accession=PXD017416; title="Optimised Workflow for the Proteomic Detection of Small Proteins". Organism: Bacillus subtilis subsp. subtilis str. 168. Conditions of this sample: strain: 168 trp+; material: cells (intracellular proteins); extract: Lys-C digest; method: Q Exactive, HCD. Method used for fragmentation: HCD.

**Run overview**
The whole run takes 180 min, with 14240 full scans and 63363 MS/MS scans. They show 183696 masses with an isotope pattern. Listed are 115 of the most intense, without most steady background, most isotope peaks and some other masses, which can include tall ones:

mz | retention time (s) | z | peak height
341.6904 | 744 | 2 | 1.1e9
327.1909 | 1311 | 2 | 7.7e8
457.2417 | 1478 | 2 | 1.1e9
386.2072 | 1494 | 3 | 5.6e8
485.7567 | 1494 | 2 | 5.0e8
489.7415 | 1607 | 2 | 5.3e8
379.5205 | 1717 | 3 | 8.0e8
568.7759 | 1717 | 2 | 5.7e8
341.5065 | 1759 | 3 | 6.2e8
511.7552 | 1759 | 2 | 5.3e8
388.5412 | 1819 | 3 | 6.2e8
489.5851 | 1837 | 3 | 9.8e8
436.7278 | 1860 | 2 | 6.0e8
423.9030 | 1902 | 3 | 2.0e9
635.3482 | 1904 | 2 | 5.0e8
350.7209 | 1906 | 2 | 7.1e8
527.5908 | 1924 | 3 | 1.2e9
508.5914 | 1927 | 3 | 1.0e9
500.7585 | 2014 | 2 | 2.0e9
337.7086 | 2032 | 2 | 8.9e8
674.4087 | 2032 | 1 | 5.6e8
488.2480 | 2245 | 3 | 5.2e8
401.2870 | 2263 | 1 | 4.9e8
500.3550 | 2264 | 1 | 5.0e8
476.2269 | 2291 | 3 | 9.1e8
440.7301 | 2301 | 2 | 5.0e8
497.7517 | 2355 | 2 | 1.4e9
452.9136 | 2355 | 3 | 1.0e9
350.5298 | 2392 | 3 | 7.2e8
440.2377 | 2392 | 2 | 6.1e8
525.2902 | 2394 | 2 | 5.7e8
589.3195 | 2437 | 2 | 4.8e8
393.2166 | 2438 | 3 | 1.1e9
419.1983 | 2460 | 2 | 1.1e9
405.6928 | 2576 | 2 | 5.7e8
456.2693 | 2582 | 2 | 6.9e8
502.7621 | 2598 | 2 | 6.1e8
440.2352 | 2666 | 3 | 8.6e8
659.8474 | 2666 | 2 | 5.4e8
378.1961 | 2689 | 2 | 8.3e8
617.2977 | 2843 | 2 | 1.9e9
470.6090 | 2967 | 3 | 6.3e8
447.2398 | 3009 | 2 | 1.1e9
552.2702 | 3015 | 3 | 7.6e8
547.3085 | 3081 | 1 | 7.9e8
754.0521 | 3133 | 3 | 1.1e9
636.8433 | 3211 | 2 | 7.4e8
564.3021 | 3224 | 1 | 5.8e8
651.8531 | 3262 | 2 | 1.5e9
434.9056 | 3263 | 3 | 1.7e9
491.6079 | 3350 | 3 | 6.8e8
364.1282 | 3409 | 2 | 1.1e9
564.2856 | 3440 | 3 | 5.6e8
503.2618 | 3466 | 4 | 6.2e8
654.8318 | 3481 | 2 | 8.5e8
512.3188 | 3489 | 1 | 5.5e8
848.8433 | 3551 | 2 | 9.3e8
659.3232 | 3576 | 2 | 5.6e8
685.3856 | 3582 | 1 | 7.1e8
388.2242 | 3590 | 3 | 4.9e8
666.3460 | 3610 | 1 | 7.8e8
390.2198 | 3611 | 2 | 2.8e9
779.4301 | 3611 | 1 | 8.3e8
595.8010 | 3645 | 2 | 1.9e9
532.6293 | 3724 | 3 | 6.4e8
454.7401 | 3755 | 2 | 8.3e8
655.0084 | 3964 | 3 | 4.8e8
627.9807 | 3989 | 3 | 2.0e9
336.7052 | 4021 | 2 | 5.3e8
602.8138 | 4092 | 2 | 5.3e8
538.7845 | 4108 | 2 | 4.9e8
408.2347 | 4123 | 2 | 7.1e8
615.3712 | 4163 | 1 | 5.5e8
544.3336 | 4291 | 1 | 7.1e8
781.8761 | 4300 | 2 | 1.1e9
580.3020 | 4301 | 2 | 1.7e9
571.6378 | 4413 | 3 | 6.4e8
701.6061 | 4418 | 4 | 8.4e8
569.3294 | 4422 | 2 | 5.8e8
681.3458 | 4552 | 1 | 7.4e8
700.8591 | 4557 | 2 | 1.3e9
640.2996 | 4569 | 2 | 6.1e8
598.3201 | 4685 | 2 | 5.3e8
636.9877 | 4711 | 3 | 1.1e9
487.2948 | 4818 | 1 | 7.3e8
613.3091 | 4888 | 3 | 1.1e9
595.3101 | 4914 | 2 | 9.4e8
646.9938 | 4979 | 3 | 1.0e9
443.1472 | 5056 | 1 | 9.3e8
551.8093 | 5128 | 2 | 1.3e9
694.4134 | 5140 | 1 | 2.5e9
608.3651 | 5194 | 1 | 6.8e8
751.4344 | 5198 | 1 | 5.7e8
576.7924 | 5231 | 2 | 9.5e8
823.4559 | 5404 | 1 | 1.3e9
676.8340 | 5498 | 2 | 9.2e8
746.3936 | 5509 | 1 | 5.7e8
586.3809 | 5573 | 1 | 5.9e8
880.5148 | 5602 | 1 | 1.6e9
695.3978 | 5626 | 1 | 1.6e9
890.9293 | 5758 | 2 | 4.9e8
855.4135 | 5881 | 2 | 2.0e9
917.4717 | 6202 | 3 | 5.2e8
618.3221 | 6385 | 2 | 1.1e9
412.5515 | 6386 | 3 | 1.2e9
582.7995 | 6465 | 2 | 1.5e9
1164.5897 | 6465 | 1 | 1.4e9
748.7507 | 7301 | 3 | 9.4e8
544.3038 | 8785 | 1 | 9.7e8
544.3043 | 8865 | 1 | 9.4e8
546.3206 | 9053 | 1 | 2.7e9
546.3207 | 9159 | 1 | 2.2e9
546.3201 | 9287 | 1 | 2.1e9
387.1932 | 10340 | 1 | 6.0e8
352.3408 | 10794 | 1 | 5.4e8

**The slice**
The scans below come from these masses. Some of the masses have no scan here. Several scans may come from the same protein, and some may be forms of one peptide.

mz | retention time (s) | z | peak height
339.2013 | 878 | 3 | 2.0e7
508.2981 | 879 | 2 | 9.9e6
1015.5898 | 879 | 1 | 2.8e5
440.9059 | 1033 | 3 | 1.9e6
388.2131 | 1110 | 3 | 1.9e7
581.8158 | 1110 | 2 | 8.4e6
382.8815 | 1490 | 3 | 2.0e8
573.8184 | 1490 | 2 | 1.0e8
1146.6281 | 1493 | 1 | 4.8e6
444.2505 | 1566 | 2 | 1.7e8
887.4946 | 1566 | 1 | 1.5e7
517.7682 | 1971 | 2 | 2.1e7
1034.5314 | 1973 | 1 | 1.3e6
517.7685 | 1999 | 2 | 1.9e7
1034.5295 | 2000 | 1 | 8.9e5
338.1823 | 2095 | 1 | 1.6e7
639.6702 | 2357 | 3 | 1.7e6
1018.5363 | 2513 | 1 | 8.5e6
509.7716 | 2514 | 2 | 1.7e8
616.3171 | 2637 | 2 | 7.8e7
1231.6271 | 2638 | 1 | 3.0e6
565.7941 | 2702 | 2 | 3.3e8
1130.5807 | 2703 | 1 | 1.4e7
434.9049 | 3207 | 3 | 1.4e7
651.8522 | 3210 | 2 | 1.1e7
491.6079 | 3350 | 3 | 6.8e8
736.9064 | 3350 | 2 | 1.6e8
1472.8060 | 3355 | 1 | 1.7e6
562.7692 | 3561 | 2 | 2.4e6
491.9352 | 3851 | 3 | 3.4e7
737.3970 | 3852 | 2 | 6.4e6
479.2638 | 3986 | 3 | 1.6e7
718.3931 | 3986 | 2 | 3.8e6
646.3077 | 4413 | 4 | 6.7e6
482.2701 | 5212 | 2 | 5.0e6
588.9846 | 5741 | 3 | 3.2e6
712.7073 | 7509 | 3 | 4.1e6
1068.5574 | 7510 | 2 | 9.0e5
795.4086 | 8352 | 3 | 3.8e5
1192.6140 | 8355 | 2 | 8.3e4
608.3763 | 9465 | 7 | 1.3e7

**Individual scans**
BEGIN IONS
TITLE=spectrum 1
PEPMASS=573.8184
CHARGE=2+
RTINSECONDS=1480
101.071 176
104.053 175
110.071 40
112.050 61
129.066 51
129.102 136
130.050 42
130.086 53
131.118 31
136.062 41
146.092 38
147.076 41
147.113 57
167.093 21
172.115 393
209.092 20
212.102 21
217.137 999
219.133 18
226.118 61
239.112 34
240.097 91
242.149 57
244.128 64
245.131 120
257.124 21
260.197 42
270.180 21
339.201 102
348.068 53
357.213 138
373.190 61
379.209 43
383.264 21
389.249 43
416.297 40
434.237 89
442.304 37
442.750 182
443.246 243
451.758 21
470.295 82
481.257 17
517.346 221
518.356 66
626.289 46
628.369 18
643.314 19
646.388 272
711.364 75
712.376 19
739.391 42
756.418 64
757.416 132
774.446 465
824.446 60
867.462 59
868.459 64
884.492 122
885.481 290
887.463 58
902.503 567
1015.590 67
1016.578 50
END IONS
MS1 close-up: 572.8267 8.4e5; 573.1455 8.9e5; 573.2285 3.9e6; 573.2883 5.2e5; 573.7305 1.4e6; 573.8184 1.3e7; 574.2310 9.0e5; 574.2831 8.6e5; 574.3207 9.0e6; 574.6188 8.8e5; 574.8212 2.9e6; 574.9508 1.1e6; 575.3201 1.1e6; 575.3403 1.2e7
Interpretation: MIQQETRLK
Confidence: firm, 99%
Protein: Large ribosomal subunit protein uL14 (rplN, P12875)
Annotation: immonium Q 101.071; immonium M 104.053; y1-H2O 129.102; y1-NH3 130.086; y1 147.113; a2 217.137; int(IQ) 242.149; b2 245.131; int(QQ) 257.124; y2 260.197; b3 373.190; y6-NH3++ 379.209; y3 416.297; y7-H2O++ 442.750; y7-NH3++ 443.246; y7++ 451.758; y4 517.346; y5 646.388; y6-NH3 757.416; y6 774.446; y7-H2O 884.492; y7-NH3 885.481; y7 902.503; y8 1015.590

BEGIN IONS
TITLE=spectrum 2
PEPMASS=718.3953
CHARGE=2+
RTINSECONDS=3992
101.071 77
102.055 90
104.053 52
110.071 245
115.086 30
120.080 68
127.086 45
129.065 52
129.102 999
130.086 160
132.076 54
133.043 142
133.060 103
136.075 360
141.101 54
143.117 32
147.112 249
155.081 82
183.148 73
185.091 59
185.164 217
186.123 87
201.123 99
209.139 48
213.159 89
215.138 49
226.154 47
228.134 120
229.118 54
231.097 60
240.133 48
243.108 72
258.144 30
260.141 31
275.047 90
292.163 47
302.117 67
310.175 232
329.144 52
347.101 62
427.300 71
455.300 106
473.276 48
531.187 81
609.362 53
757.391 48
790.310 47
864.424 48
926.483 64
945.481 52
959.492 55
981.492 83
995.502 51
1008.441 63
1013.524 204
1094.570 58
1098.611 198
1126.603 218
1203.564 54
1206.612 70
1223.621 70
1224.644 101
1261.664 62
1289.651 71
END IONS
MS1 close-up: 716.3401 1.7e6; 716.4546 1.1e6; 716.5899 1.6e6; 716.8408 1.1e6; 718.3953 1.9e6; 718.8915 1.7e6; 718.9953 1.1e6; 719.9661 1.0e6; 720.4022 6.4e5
Interpretation: LVEGERIESIYK
Confidence: firm, 99%
Protein: Uncharacterized protein YozO (yozO, O31847)
Annotation: immonium E 102.055; y1-H2O 129.102; y1-NH3 130.086; immonium Y 136.075; y1 147.112; a2 185.164; b2 213.159; y2-H2O 292.163; y2 310.175; b8 926.483; b9-H2O 995.502; b9 1013.524; y9 1094.570; a10 1098.611; b10 1126.603; y10-NH3 1206.612; y10 1223.621; b11 1289.651

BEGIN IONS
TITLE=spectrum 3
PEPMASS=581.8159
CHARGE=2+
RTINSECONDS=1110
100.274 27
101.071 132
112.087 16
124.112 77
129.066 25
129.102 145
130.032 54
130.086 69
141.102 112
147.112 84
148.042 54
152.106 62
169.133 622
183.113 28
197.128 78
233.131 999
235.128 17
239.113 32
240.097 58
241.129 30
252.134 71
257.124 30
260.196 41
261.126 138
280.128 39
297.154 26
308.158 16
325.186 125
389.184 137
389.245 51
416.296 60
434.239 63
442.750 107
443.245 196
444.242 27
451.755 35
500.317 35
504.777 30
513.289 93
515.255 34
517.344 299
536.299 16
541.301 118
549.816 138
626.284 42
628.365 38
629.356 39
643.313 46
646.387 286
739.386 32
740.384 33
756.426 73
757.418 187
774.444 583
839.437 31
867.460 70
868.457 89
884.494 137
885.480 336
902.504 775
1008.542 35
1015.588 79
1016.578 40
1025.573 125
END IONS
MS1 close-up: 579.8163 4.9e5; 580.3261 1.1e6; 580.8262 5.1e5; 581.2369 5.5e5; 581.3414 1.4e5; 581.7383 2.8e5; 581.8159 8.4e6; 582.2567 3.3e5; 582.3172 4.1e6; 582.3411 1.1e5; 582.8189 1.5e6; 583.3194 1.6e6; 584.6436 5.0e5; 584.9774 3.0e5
Relative to scan 1, this peptide measures about 16.00 Da heavier. The peaks in common include that scan's y2, y3, y4, y5, y6, y7, y7++ and y8. Moved by the same mass: scan 1's b2 to 261.126, b3 to 389.184.
Interpretation: M(ox)IQQETRLK
Confidence: firm, 99%
Protein: Large ribosomal subunit protein uL14 (rplN, P12875)
Annotation: immonium Q 101.071; immonium R-NH3 112.087; y1-H2O 129.102; y1-NH3 130.086; y1 147.112; b2-CH4SO 197.128; a2 233.131; int(QQ) 257.124; y2 260.196; b2 261.126; b3-CH4SO 325.186; b3 389.184; y3 416.296; y7-H2O++ 442.750; y7-NH3++ 443.245; y7++ 451.755; y4-NH3 500.317; int(QETR) 515.255; y4 517.344; p-CH4SO++ 549.816; y5-NH3 629.356; y5 646.387; y6-NH3 757.418; y6 774.444; b7-CH4SO 839.437; y7-H2O 884.494; y7-NH3 885.480; y7 902.504; y8 1015.588

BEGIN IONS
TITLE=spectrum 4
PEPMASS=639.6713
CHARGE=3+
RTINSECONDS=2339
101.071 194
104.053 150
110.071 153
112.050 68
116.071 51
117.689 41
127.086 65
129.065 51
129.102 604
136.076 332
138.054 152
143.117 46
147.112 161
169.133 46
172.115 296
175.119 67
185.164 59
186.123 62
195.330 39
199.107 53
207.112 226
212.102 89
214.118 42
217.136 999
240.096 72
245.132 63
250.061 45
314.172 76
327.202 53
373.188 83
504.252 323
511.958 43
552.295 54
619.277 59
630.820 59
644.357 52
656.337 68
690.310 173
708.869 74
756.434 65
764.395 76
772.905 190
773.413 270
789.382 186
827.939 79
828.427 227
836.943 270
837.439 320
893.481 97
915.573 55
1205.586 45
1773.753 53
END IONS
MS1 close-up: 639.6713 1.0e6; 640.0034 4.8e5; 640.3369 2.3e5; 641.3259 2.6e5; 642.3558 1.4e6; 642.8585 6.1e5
Compared with scan 1, the neutral mass is about 770.37 Da heavier. Shared peaks include scan 1's b2 and b3. Shifted by that mass, divided by the ion's charge: scan 1's y7++ to 836.943 (y15++ here).
Interpretation: MIQQETRLKVADNSGAR
Confidence: firm, 99%
Protein: Large ribosomal subunit protein uL14 (rplN, P12875)
Annotation: immonium Q 101.071; immonium M 104.053; int(GA) 129.065; y1 175.119; a2 217.136; b2 245.132; b3 373.188; y5 504.252; y6 619.277; y12++ 644.357; y7 690.310; y13++ 708.869; b13++ 764.395; y14++ 772.905; y14++ 13C 773.413; y8 789.382; y15-H2O++ 827.939; y15-NH3++ 828.427; y15++ 836.943; y15++ 13C 837.439; y16++ 893.481

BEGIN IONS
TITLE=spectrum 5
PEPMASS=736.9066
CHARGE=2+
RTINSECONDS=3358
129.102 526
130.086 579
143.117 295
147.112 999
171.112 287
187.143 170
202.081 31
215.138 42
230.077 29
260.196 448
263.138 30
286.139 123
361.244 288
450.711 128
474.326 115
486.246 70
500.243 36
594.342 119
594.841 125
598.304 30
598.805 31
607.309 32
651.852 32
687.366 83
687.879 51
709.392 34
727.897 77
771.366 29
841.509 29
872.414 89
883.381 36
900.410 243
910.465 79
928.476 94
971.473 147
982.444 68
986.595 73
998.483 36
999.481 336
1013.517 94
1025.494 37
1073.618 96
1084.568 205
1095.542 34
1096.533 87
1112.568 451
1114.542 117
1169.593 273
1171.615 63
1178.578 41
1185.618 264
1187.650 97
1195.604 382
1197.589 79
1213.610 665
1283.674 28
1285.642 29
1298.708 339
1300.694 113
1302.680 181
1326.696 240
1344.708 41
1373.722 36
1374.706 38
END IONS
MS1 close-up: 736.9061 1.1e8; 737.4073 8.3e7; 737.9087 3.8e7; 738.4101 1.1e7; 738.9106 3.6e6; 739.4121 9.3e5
Interpretation: VADNSGAREVLTIK
Confidence: firm, 99%
Protein: Large ribosomal subunit protein uL14 (rplN, P12875)
Annotation: y1-H2O 129.102; y1-NH3 130.086; a2 143.117; y1 147.112; b2 171.112; int(LT-CO) 187.143; int(NS) 202.081; int(LT) 215.138; int(DN) 230.077; y2 260.196; b3 286.139; y3 361.244; b9++ 450.711; y4 474.326; b10++ 500.243; y11++ 594.342; y11++ 13C 594.841; b12-H2O++ 598.304; b12-H2O++ 13C 598.805; b12++ 607.309; y12++ 651.852; y13++ 687.366; p-H2O++ 727.897; b8 771.366; y7-NH3 841.509; a9 872.414; b9-NH3 883.381; b9 900.410; b10-NH3 982.444; y9 986.595; b10 999.481; y10 1073.618; a11 1084.568; b11-NH3 1095.542; b11 1112.568; a12 1185.618; b12-H2O 1195.604; b12 1213.610; a13 1298.708; y12 1302.680; b13 1326.696; y13 1373.722

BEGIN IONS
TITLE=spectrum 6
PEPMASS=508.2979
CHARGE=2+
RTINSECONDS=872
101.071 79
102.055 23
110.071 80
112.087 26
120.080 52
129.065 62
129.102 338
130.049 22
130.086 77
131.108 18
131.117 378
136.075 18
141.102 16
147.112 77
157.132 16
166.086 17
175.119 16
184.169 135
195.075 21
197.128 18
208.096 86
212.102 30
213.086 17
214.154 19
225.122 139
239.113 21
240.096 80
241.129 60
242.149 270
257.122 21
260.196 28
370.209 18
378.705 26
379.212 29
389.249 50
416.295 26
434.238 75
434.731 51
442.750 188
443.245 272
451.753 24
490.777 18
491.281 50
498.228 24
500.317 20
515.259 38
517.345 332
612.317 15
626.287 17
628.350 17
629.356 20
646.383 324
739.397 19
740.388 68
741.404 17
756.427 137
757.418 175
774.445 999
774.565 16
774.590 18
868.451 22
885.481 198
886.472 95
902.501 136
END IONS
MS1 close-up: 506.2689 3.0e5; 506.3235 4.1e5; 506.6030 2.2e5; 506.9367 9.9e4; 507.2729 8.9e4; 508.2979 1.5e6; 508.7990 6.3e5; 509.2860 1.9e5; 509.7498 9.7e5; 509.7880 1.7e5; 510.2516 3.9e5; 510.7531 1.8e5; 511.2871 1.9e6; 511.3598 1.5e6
Compared with scan 1, the neutral mass is about 131.04 Da lighter. The peaks in common include scan 1's y1, y2, y3, y4, y5, y6, y7 and y7++. Shifted by that mass: scan 1's b3 to 242.149 (b2 here).
Interpretation: IQQETRLK
Confidence: firm, 99%
Protein: Large ribosomal subunit protein uL14 (rplN, P12875)
Annotation: immonium Q 101.071; immonium E 102.055; immonium R-NH3 112.087; y1-H2O 129.102; y1-NH3 130.086; y1 147.112; a2 214.154; b2-NH3 225.122; b2 242.149; int(QQ) 257.122; y2 260.196; b3 370.209; b6++ 378.705; y6-NH3++ 379.212; y3 416.295; y7-H2O++ 442.750; y7-NH3++ 443.245; y7++ 451.753; y4-NH3 500.317; int(QETR) 515.259; y4 517.345; y5-NH3 629.356; y5 646.383; y6-H2O 756.427; y6-NH3 757.418; y6 774.445; y7-NH3 885.481; y7 902.501

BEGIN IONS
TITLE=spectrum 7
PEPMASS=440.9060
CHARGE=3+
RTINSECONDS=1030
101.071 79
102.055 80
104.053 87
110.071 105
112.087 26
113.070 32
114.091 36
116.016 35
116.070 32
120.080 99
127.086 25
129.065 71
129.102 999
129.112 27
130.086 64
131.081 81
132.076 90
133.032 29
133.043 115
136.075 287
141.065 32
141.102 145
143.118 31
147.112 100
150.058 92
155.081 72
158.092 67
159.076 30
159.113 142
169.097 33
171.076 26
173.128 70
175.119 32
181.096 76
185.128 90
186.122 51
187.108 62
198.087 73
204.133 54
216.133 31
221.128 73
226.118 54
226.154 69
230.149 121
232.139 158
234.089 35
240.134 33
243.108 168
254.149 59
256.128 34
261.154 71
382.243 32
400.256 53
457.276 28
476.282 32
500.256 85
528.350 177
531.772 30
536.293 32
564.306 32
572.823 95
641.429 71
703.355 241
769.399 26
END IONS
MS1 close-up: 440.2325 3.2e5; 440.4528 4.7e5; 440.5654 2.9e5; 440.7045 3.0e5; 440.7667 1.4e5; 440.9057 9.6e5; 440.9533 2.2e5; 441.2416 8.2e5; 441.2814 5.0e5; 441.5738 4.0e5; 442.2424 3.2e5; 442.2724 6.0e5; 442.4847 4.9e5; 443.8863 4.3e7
Interpretation: no confident match

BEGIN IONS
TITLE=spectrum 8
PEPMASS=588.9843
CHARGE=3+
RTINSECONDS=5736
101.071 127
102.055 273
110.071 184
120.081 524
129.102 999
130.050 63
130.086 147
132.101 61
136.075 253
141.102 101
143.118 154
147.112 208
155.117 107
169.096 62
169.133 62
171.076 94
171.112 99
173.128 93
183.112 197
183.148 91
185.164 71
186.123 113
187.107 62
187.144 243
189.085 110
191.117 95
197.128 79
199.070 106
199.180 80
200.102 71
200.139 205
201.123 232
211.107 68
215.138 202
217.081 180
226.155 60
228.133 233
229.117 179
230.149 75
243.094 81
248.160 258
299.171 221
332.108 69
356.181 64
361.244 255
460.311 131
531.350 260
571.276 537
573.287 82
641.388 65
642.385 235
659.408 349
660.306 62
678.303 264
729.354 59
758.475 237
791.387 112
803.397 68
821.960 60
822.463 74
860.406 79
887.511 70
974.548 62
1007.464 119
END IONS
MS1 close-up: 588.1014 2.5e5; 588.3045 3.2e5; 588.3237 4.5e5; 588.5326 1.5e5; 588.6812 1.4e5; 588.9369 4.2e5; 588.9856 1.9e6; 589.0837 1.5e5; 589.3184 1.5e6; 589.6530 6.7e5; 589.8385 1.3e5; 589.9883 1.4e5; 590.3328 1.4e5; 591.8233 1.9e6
Interpretation: FAKDTDLSEVQAVLTK
Confidence: firm, 99%
Protein: Uncharacterized protein YozO (yozO, O31847)
Annotation: immonium Q 101.071; immonium E 102.055; immonium F 120.081; y1-H2O 129.102; y1-NH3 130.086; y1 147.112; a2 191.117; y2-H2O 230.149; y2 248.160; int(VQA) 299.171; int(DTD) 332.108; y3 361.244; y4 460.311; y5 531.350; y6-NH3 642.385; y6 659.408; b6 678.303; y7 758.475; b7 791.387; b8-H2O 860.406; y8 887.511; y9 974.548; b9 1007.464

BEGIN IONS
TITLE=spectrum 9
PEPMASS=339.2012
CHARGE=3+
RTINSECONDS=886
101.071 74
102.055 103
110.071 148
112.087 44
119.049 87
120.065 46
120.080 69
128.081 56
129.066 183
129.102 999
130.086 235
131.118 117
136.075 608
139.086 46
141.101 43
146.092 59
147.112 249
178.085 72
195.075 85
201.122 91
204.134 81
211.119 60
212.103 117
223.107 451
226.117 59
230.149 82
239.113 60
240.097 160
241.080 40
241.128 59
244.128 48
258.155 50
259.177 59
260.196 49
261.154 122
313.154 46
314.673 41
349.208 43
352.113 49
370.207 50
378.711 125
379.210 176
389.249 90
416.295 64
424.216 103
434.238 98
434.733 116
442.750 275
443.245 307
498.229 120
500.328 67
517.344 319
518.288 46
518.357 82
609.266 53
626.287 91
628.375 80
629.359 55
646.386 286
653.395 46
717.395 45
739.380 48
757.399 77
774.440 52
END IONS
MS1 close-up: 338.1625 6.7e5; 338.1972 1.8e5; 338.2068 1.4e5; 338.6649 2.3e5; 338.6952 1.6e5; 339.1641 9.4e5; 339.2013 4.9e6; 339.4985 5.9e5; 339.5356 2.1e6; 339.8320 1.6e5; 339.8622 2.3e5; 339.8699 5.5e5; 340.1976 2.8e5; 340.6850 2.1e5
Same neutral mass as scan 6, at another charge and at about the same time. The peaks in common include scan 6's b3, y1, y2, y3, y4, y5 and y6.
Interpretation: IQQETRLK
Confidence: firm, 99%
Protein: Large ribosomal subunit protein uL14 (rplN, P12875)
Annotation: immonium Q 101.071; immonium E 102.055; immonium R-NH3 112.087; y1-H2O 129.102; y1-NH3 130.086; y1 147.112; y4++ 259.177; y2 260.196; b3 370.207; y6-NH3++ 379.210; y3 416.295; y7-H2O++ 442.750; y7-NH3++ 443.245; y4 517.344; y5-H2O 628.375; y5-NH3 629.359; y5 646.386; y6 774.440

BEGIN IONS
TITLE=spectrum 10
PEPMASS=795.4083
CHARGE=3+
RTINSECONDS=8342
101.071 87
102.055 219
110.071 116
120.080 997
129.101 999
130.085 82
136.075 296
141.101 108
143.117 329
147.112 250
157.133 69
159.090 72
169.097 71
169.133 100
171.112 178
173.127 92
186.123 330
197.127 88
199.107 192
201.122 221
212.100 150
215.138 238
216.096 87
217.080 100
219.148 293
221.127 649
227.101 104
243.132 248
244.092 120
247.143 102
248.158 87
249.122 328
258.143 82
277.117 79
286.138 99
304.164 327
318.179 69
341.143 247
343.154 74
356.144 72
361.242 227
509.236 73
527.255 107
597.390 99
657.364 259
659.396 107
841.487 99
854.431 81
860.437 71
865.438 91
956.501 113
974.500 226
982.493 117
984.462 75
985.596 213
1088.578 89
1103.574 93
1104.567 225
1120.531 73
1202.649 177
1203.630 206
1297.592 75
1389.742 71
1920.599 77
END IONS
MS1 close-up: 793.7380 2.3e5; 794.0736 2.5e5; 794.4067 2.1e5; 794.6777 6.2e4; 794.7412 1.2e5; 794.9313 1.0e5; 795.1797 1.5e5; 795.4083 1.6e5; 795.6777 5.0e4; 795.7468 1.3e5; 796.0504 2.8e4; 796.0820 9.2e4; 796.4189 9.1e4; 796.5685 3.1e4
Against scan 8, the neutral mass is about 619.27 Da heavier. Recurring here: scan 8's y1, y2, y3 and y6. Moved by the same mass: scan 8's b6 to 1297.592 (b11 here).
Interpretation: TFELEFAKDTDLSEVQAVLTK
Confidence: good, 85%
Protein: Uncharacterized protein YozO (yozO, O31847)
Annotation: immonium Q 101.071; immonium E 102.055; immonium F 120.080; y1-H2O 129.101; y1-NH3 130.085; y1 147.112; a2 221.127; y2 248.158; b2 249.122; y3 361.242; y6 659.396; y11 1202.649; b11 1297.592

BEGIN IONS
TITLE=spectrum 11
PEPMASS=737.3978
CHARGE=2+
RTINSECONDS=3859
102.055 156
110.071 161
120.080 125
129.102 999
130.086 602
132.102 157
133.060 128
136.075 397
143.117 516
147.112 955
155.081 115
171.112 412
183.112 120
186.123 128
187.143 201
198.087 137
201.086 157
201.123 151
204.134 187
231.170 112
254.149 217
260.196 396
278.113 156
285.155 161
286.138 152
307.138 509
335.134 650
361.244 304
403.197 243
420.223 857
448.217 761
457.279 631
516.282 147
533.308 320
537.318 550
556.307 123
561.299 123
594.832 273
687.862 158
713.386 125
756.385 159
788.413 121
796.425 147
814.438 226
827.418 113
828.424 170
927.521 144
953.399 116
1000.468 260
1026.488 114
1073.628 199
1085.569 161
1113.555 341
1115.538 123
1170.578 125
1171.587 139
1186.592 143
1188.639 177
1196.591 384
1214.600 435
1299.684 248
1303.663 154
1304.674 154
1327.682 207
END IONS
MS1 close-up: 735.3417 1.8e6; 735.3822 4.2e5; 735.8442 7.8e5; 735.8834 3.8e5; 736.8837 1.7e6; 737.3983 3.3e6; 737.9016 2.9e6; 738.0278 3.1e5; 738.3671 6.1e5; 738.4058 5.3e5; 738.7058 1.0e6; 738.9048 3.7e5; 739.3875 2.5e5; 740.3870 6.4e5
Against scan 5, the neutral mass is about 0.98 Da heavier. The peaks in common include scan 5's b2, b3, y1, y2, y3 and y10. Moved by the same mass, divided by the ion's charge: that scan's b10 to 1000.468, b11 to 1113.555, b12 to 1214.600, b13 to 1327.682, y11++ to 594.832.
Interpretation: VADN(deam)SGAREVLTIK
Confidence: firm, 99%
Protein: Large ribosomal subunit protein uL14 (rplN, P12875)
Annotation: immonium E 102.055; y1-H2O 129.102; y1-NH3 130.086; a2 143.117; y1 147.112; b2 171.112; y2 260.196; b3 286.138; y3 361.244; y10++ 537.318; y11++ 594.832; y13++ 687.862; b10 1000.468; y10 1073.628; b11 1113.555; b12-H2O 1196.591; b12 1214.600; a13 1299.684; b13 1327.682

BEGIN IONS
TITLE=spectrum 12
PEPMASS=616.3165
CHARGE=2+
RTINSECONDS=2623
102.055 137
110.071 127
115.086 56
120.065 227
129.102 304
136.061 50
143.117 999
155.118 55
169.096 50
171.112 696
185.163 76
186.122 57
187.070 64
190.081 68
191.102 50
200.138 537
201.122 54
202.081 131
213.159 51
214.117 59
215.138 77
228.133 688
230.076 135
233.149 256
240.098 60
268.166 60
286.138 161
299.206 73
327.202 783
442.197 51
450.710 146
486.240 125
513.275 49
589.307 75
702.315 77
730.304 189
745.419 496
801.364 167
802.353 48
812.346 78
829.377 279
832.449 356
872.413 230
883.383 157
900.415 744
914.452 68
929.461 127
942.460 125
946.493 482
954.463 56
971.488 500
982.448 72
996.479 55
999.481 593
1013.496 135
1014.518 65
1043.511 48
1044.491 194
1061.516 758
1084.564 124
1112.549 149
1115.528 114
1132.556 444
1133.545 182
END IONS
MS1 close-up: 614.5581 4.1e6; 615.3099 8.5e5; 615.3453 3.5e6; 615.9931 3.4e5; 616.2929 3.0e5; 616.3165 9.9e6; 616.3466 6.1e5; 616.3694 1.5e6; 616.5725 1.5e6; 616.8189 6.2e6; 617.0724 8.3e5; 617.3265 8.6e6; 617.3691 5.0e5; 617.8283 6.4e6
Against scan 5, this peptide measures about 241.18 Da lighter. Recurring here: that scan's b2, b3, b9, b9++ and b10. Moved by the same mass: scan 5's y3 to 120.065 (y1 here), y4 to 233.149 (y2 here), y9 to 745.419 (y7 here), y10 to 832.449 (y8 here), y12 to 1061.516 (y10 here).
Interpretation: VADNSGAREVLT
Confidence: firm, 99%
Protein: Large ribosomal subunit protein uL14 (rplN, P12875)
Annotation: y1-H2O 102.055; y1 120.065; a2 143.117; b2 171.112; int(VL-CO) 185.163; int(AD) 187.070; int(NS) 202.081; int(VL) 213.159; y2-H2O 215.138; int(DN) 230.076; y2 233.149; b3 286.138; b9-NH3++ 442.197; b9++ 450.710; y7 745.419; y8 832.449; a9 872.413; b9-NH3 883.383; b9 900.415; y9-NH3 929.461; y9 946.493; a10 971.488; b10-NH3 982.448; b10 999.481; y10-H2O 1043.511; y10-NH3 1044.491; y10 1061.516; y11-NH3 1115.528; y11 1132.556

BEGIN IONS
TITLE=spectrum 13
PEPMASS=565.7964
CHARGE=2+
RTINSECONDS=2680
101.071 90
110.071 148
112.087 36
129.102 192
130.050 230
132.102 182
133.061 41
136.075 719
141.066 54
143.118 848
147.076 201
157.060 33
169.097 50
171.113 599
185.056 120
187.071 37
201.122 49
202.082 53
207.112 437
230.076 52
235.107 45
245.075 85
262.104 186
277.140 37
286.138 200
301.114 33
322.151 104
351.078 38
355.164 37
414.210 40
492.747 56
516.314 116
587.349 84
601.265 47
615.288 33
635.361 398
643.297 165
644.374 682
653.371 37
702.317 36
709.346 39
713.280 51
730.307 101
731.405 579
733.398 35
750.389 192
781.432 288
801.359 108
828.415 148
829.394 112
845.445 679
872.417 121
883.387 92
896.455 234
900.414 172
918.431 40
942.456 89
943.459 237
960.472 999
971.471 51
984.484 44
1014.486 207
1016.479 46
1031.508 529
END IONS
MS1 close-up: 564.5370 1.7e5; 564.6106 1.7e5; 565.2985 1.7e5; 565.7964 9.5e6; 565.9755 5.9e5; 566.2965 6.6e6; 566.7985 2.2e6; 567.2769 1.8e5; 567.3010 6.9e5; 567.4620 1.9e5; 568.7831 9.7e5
Relative to scan 12, the neutral mass is about 101.04 Da lighter. Shared peaks include scan 12's b2, b3 and b9. Shifted by that mass: scan 12's y7 to 644.374 (y6 here), y8 to 731.405 (y7 here), y9 to 845.445 (y8 here), y10 to 960.472 (y9 here), y11 to 1031.508 (y10 here).
Interpretation: VADNSGAREVL
Confidence: firm, 99%
Protein: Large ribosomal subunit protein uL14 (rplN, P12875)
Annotation: immonium R-NH3 112.087; y1 132.102; a2 143.118; b2 171.113; int(AD) 187.071; int(NS) 202.082; int(DN) 230.076; b3 286.138; int(ADN) 301.114; int(GARE) 414.210; y4 516.314; y5 587.349; y6 644.374; y7 731.405; y8-NH3 828.415; y8 845.445; a9 872.417; b9-NH3 883.387; b9 900.414; y9-H2O 942.456; y9 960.472; y10-NH3 1014.486; y10 1031.508

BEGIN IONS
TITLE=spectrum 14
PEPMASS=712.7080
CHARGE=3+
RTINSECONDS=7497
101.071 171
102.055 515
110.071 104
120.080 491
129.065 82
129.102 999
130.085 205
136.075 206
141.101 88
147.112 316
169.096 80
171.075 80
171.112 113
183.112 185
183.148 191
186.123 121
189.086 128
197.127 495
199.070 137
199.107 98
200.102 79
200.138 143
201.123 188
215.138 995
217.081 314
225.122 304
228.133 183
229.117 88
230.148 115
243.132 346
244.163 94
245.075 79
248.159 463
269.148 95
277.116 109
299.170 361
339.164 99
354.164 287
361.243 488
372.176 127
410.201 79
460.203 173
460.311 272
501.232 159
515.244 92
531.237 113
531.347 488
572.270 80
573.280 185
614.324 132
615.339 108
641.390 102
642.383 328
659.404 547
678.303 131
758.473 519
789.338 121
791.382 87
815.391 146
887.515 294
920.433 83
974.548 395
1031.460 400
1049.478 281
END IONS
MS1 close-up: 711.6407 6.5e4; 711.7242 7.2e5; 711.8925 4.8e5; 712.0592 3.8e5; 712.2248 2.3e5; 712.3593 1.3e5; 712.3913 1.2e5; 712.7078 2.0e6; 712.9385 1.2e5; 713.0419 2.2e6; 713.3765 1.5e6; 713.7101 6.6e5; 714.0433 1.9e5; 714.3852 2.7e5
Compared with scan 10, this peptide measures about 248.10 Da lighter. Recurring here: that scan's y1, y2, y3 and y6. Moved by the same mass: that scan's b11 to 1049.478 (b9 here).
Interpretation: ELEFAKDTDLSEVQAVLTK
Confidence: firm, 99%
Protein: Uncharacterized protein YozO (yozO, O31847)
Annotation: immonium Q 101.071; a1 102.055; immonium F 120.080; y1-H2O 129.102; y1-NH3 130.085; y1 147.112; int(AV) 171.112; int(LS-H2O) 183.112; int(DT-CO) 189.086; int(DT-H2O) 199.070; int(QA) 200.102; int(AK) 200.138; int(LS) 201.123; a2 215.138; int(DT) 217.081; b2-H2O 225.122; int(VQ) 228.133; int(DL) 229.117; y2-H2O 230.148; b2 243.132; y2 248.159; int(EF) 277.116; int(VQA) 299.170; b3-H2O 354.164; y3 361.243; b3 372.176; int(KDTD) 460.203; y4 460.311; b4-H2O 501.232; y5 531.347; b5-H2O 572.270; y6-H2O 641.390; y6-NH3 642.383; y6 659.404; y7 758.473; b7-H2O 815.391; y8 887.515; y9 974.548; b9-H2O 1031.460; b9 1049.478

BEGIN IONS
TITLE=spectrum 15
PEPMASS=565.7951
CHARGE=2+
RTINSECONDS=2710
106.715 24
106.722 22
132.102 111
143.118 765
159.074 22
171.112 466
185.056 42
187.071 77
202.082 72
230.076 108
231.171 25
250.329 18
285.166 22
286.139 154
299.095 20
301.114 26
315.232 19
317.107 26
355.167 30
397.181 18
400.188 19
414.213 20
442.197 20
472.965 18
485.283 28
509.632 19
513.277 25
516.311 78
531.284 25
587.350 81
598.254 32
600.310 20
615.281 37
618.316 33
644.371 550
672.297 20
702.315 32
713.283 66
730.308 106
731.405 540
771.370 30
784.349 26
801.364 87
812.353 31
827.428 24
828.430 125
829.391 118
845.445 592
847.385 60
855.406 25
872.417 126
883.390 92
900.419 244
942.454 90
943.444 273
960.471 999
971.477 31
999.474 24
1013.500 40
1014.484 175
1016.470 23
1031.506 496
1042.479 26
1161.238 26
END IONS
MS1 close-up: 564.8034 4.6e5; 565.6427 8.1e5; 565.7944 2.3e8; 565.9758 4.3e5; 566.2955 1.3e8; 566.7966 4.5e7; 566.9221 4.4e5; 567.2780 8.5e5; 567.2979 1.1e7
The same precursor as scan 13. Recurring here: that scan's y1, y4, y5, y6, y7, y8, y9 and y10.
Interpretation: VADNSGAREVL
Confidence: firm, 99%
Protein: Large ribosomal subunit protein uL14 (rplN, P12875)
Annotation: y1 132.102; a2 143.118; int(AD-CO) 159.074; b2 171.112; int(AD) 187.071; int(NS) 202.082; int(DN) 230.076; y2 231.171; int(GAR) 285.166; b3 286.139; int(DNS-H2O) 299.095; int(ADN) 301.114; int(DNS) 317.107; b4 400.188; b9-NH3++ 442.197; y4 516.311; y5 587.350; b7-NH3 598.254; b7 615.281; y6 644.371; y7 731.405; b8 771.370; y8-H2O 827.428; y8-NH3 828.430; y8 845.445; a9 872.417; b9-NH3 883.390; b9 900.419; y9-H2O 942.454; y9-NH3 943.444; y9 960.471; b10 999.474; y10-H2O 1013.500; y10-NH3 1014.484; y10 1031.506

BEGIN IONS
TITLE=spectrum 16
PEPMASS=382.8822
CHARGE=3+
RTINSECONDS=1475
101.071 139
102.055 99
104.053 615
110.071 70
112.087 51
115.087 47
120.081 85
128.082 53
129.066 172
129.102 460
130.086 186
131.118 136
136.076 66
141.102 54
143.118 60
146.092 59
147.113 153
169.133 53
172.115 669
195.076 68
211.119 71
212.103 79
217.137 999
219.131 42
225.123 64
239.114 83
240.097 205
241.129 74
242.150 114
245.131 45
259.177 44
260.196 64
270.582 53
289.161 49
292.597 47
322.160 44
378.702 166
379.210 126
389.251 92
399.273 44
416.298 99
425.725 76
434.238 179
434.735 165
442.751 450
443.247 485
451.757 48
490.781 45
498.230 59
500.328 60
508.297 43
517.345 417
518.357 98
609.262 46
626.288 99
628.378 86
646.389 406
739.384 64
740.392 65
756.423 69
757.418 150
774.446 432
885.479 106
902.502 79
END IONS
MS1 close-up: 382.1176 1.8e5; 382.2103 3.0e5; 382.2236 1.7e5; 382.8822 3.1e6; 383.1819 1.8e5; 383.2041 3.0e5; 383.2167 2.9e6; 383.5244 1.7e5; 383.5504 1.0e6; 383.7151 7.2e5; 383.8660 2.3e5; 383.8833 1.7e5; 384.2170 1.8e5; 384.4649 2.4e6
Same neutral mass as scan 1, at another charge and at about the same time. Shared peaks include that scan's y1, y2, y3, y4, y5, y6, y7 and y7++.
Interpretation: MIQQETRLK
Confidence: firm, 99%
Protein: Large ribosomal subunit protein uL14 (rplN, P12875)
Annotation: immonium Q 101.071; immonium E 102.055; immonium M 104.053; immonium R-NH3 112.087; y1-H2O 129.102; y1-NH3 130.086; y1 147.113; a2 217.137; int(IQ) 242.150; b2 245.131; y4++ 259.177; y2 260.196; y6-NH3++ 379.210; y3-NH3 399.273; y3 416.298; y7-H2O++ 442.751; y7-NH3++ 443.247; y7++ 451.757; y8++ 508.297; y4 517.345; y5-H2O 628.378; y5 646.389; y6-NH3 757.418; y6 774.446; y7-NH3 885.479; y7 902.502

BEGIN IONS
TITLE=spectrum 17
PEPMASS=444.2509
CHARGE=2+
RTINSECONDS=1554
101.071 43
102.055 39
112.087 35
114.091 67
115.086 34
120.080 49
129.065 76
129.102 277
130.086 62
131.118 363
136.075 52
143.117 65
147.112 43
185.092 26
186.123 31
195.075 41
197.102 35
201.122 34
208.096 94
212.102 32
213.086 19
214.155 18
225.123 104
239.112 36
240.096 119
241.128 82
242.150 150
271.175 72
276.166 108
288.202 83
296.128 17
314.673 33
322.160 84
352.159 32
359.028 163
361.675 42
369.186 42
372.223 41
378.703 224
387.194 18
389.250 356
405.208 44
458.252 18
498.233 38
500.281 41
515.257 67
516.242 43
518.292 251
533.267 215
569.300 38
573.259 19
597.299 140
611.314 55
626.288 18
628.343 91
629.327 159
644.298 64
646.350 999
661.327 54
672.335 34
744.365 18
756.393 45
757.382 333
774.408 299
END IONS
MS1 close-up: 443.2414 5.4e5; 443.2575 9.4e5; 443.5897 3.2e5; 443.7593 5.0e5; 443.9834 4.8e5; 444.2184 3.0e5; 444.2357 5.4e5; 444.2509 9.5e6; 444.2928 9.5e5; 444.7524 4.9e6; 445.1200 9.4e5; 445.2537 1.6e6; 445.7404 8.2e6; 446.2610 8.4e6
Against scan 6, the neutral mass is about 128.09 Da lighter. The peaks in common include scan 6's b2 and b6++. Moved by the same mass: that scan's y3 to 288.202 (y2 here), y4 to 389.250 (y3 here), y5 to 518.292 (y4 here), y6 to 646.350 (y5 here), y7 to 774.408 (y6 here).
Interpretation: IQQETRL
Confidence: firm, 99%
Protein: Large ribosomal subunit protein uL14 (rplN, P12875)
Annotation: immonium Q 101.071; immonium E 102.055; immonium R-NH3 112.087; y1-H2O 114.091; a2 214.155; b2-NH3 225.123; b2 242.150; y2-NH3 271.175; y2 288.202; y5-H2O++ 314.673; int(ETR-H2O) 369.186; y3-NH3 372.223; b6++ 378.703; int(ETR) 387.194; y3 389.250; y4-H2O 500.281; int(QETR) 515.257; y4 518.292; y5-H2O 628.343; y5-NH3 629.327; y5 646.350; b6 756.393; y6-NH3 757.382; y6 774.408

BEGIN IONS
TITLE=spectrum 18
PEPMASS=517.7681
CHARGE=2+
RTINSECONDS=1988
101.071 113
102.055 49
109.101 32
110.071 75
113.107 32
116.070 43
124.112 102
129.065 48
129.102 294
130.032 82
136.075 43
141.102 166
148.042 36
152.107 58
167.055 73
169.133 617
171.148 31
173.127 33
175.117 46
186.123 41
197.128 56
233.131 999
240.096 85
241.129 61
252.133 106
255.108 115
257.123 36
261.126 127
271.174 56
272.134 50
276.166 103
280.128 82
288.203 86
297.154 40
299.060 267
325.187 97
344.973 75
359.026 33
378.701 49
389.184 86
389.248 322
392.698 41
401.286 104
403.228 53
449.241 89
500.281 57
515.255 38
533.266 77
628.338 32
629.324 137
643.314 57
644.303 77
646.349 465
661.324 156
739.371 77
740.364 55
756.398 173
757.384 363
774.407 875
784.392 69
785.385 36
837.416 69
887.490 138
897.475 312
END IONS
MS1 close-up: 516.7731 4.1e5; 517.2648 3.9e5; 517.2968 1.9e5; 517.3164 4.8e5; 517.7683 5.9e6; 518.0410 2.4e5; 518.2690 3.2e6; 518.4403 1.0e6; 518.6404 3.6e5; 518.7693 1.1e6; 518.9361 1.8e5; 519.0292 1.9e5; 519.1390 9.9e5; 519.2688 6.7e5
Relative to scan 3, the neutral mass is about 128.10 Da lighter. The peaks in common include that scan's b2 and b3. Shifted by that mass: scan 3's y3 to 288.203 (y2 here), y4 to 389.248 (y3 here), y6 to 646.349 (y5 here), y7 to 774.407 (y6 here), y8 to 887.490 (y7 here).
Interpretation: M(ox)IQQETRL
Confidence: firm, 99%
Protein: Large ribosomal subunit protein uL14 (rplN, P12875)
Annotation: immonium Q 101.071; immonium E 102.055; b2-CH4SO 197.128; a2 233.131; int(QQ) 257.123; b2 261.126; y2-NH3 271.174; y2 288.203; b3-CH4SO 325.187; y6-H2O++ 378.701; b3 389.184; y3 389.248; y4-H2O 500.281; int(QETR) 515.255; y5-H2O 628.338; y5-NH3 629.324; y5 646.349; y6-H2O 756.398; y6-NH3 757.384; y6 774.407; y7 887.490

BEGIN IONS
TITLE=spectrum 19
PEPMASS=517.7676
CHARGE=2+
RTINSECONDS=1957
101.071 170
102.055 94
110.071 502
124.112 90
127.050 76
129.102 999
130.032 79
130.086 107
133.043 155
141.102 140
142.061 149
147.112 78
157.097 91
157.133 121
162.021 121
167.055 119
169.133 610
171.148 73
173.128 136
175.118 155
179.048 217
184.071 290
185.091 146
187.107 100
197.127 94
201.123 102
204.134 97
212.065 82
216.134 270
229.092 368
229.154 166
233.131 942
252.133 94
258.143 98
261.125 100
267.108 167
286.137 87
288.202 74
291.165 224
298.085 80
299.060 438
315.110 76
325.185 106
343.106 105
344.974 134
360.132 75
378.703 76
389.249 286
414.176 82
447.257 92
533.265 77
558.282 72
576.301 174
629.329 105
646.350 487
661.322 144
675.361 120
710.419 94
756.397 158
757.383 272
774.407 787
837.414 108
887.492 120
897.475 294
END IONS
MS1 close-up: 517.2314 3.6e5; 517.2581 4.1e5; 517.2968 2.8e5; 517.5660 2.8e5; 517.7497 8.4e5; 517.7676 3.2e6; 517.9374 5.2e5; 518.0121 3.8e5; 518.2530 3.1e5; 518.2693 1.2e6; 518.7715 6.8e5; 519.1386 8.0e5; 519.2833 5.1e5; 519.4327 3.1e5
The same precursor as scan 18. The peaks in common include that scan's b2, y2, y3, y5, y6 and y7.
Interpretation: M(ox)IQQETRL
Confidence: firm, 99%
Protein: Large ribosomal subunit protein uL14 (rplN, P12875)
Annotation: immonium Q 101.071; immonium E 102.055; b2-CH4SO 197.127; a2 233.131; b2 261.125; y2 288.202; b3-CH4SO 325.185; y6-H2O++ 378.703; y3 389.249; y5-NH3 629.329; y5 646.350; y6-H2O 756.397; y6-NH3 757.383; y6 774.407; y7 887.492

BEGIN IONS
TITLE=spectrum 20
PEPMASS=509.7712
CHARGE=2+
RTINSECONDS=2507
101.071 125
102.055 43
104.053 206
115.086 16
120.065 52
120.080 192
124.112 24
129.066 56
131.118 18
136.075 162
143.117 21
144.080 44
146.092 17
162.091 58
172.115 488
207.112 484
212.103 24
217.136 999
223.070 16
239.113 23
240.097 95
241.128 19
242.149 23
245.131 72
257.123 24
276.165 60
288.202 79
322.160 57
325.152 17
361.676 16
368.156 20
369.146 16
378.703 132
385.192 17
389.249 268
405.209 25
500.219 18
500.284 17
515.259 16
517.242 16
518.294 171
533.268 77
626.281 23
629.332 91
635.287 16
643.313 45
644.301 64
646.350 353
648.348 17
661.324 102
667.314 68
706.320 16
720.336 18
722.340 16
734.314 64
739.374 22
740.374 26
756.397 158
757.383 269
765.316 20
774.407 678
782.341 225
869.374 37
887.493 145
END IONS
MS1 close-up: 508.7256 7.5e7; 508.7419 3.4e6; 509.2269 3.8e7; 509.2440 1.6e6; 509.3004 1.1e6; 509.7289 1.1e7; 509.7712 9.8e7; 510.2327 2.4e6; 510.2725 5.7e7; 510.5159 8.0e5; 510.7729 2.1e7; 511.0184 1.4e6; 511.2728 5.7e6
Relative to scan 19, this peptide measures about 15.99 Da lighter. Recurring here: that scan's y2, y3, y5, y6 and y7. Shifted by that mass: scan 19's b2 to 245.131.
Interpretation: MIQQETRL
Confidence: firm, 99%
Protein: Large ribosomal subunit protein uL14 (rplN, P12875)
Annotation: immonium Q 101.071; immonium E 102.055; immonium M 104.053; a2 217.136; int(IQ) 242.149; b2 245.131; int(QQ) 257.123; y2 288.202; y6-H2O++ 378.703; y3 389.249; y4-H2O 500.284; int(QETR) 515.259; y4 518.294; y5 646.350; y6-H2O 756.397; y6-NH3 757.383; y6 774.407; y7 887.493

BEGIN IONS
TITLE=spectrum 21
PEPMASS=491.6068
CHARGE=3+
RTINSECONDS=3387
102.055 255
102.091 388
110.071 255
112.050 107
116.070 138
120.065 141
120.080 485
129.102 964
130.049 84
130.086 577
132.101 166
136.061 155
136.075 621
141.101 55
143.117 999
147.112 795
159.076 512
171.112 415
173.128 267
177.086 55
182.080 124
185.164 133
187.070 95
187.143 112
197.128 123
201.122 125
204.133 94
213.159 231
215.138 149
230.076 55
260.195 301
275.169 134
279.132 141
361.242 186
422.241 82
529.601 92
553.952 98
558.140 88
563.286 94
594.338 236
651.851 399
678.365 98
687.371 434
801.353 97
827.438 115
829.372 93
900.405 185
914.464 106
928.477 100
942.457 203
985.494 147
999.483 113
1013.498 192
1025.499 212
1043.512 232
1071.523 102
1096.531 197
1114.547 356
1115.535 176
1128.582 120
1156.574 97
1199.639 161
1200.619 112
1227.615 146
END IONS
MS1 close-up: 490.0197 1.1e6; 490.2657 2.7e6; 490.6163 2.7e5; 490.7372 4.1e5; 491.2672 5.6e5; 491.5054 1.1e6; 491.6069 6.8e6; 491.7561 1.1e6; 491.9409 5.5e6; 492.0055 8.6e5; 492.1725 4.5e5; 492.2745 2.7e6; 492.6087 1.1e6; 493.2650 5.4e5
The same neutral mass as scan 5, at another charge and at about the same time. Recurring here: that scan's b9, b10, y1, y2, y3, y11++, y12++ and y13++.
Interpretation: VADNSGAREVLTIK
Confidence: firm, 99%
Protein: Large ribosomal subunit protein uL14 (rplN, P12875)
Annotation: immonium E 102.055; y1-H2O 129.102; y1-NH3 130.086; a2 143.117; y1 147.112; b2 171.112; y2 260.195; y3 361.242; y11++ 594.338; y12++ 651.851; y13-H2O++ 678.365; y13++ 687.371; b9 900.405; b10 999.483

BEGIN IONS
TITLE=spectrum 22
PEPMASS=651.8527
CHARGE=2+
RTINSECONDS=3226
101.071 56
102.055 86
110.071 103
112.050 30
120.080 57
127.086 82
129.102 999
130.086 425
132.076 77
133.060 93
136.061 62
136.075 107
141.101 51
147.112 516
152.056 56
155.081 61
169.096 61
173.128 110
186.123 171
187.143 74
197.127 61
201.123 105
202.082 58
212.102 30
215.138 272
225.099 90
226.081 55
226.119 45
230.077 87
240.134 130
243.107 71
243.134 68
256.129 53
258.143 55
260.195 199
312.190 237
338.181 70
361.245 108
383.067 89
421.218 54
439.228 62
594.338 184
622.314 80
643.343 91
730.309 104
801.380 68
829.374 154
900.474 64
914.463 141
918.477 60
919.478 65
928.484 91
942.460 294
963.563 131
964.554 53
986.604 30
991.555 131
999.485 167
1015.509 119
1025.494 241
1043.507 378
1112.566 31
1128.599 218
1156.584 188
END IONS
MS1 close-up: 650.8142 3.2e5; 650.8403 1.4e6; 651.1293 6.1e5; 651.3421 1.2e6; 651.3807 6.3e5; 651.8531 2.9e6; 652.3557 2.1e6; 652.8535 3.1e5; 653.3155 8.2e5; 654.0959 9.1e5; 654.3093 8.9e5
Relative to scan 21, the neutral mass is about 170.11 Da lighter. Recurring here: scan 21's y1, y2, y3 and y11++. Moved by the same mass: that scan's b9 to 730.309 (b7 here), b10 to 829.374 (b8 here).
Interpretation: DNSGAREVLTIK
Confidence: firm, 99%
Protein: Large ribosomal subunit protein uL14 (rplN, P12875)
Annotation: immonium E 102.055; y1-H2O 129.102; y1-NH3 130.086; y1 147.112; a2 202.082; b2 230.077; y2 260.195; y3 361.245; y11++ 594.338; p-NH3++ 643.343; b7 730.309; a8 801.380; b8 829.374; a9 914.463; b9 942.460; y9 986.604; a10 1015.509; b10-H2O 1025.494; b10 1043.507; a11 1128.599; b11 1156.584

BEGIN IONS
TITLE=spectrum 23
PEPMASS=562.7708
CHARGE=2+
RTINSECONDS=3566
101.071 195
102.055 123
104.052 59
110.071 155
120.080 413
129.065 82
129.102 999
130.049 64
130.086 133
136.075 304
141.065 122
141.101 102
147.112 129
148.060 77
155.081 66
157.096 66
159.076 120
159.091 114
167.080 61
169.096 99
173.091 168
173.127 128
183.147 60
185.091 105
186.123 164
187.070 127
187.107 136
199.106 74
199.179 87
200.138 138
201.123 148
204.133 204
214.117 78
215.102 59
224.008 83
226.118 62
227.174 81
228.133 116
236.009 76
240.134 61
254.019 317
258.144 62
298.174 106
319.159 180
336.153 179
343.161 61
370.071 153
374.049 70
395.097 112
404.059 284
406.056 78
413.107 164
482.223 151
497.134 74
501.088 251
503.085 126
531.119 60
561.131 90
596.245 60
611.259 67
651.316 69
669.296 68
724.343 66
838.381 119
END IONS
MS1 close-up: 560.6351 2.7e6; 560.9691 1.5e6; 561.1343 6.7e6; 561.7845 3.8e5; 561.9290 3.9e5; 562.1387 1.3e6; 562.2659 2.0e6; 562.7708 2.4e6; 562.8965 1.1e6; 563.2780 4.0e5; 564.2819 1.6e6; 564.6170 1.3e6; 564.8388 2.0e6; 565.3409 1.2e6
Interpretation: VDQIC(cam)FTNK
Confidence: tentative, 50%
Protein: Uncharacterized protein YozO (yozO, O31847), if the peptide is right
Annotation: immonium Q 101.071; immonium F 120.080; y1-H2O 129.102; y1-NH3 130.086; y1 147.112; a2 187.107; b2 215.102; b3 343.161; y5 669.296

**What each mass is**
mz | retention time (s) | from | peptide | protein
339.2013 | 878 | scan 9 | IQQETRLK | rplN
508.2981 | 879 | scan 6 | IQQETRLK | rplN
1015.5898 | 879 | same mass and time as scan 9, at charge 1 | IQQETRLK | rplN
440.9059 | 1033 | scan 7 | unlabelled | -
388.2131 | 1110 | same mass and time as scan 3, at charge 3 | M(ox)IQQETRLK | rplN
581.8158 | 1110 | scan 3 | M(ox)IQQETRLK | rplN
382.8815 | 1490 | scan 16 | MIQQETRLK | rplN
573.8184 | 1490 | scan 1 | MIQQETRLK | rplN
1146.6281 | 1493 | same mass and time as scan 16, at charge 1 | MIQQETRLK | rplN
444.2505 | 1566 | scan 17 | IQQETRL | rplN
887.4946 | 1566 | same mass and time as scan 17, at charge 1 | IQQETRL | rplN
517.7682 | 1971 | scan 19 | M(ox)IQQETRL | rplN
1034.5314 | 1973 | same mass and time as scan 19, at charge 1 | M(ox)IQQETRL | rplN
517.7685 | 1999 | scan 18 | M(ox)IQQETRL | rplN
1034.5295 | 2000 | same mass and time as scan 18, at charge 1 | M(ox)IQQETRL | rplN
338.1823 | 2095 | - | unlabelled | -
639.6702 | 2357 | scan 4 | MIQQETRLKVADNSGAR | rplN
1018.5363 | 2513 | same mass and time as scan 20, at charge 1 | MIQQETRL | rplN
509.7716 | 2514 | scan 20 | MIQQETRL | rplN
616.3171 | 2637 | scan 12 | VADNSGAREVLT | rplN
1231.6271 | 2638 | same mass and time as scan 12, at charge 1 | VADNSGAREVLT | rplN
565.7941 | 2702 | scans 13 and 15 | VADNSGAREVL | rplN
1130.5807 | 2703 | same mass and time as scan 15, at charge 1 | VADNSGAREVL | rplN
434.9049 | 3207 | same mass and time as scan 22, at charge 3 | DNSGAREVLTIK | rplN
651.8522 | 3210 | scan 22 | DNSGAREVLTIK | rplN
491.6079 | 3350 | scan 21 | VADNSGAREVLTIK | rplN
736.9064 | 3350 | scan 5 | VADNSGAREVLTIK | rplN
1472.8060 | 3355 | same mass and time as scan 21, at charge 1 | VADNSGAREVLTIK | rplN
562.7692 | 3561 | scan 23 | VDQIC(cam)FTNK (only a guess) | yozO, if the peptide is right
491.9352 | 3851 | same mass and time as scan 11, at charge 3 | VADN(deam)SGAREVLTIK | rplN
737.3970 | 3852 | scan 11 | VADN(deam)SGAREVLTIK | rplN
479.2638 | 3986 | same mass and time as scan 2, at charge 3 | LVEGERIESIYK | yozO
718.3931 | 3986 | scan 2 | LVEGERIESIYK | yozO
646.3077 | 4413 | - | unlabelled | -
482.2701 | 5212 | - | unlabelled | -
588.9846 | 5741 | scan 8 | FAKDTDLSEVQAVLTK | yozO
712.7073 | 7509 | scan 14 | ELEFAKDTDLSEVQAVLTK | yozO
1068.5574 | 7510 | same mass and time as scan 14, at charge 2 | ELEFAKDTDLSEVQAVLTK | yozO
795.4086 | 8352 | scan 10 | TFELEFAKDTDLSEVQAVLTK | yozO
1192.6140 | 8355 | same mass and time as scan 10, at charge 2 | TFELEFAKDTDLSEVQAVLTK | yozO
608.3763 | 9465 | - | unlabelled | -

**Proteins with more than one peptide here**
- Scans 1, 3, 4, 5, 6, 9, 11, 12, 13, 15, 16, 17, 18, 19, 20, 21 and 22: 9 peptides of Large ribosomal subunit protein uL14 (rplN, P12875). These scans cover residues 1-23 of its 122 residues.
- Scans 2, 8, 10 and 14: 4 peptides of Uncharacterized protein YozO (yozO, O31847). These scans cover residues 19-30 and 90-110 of its 114 residues. Scan 23 may belong here too.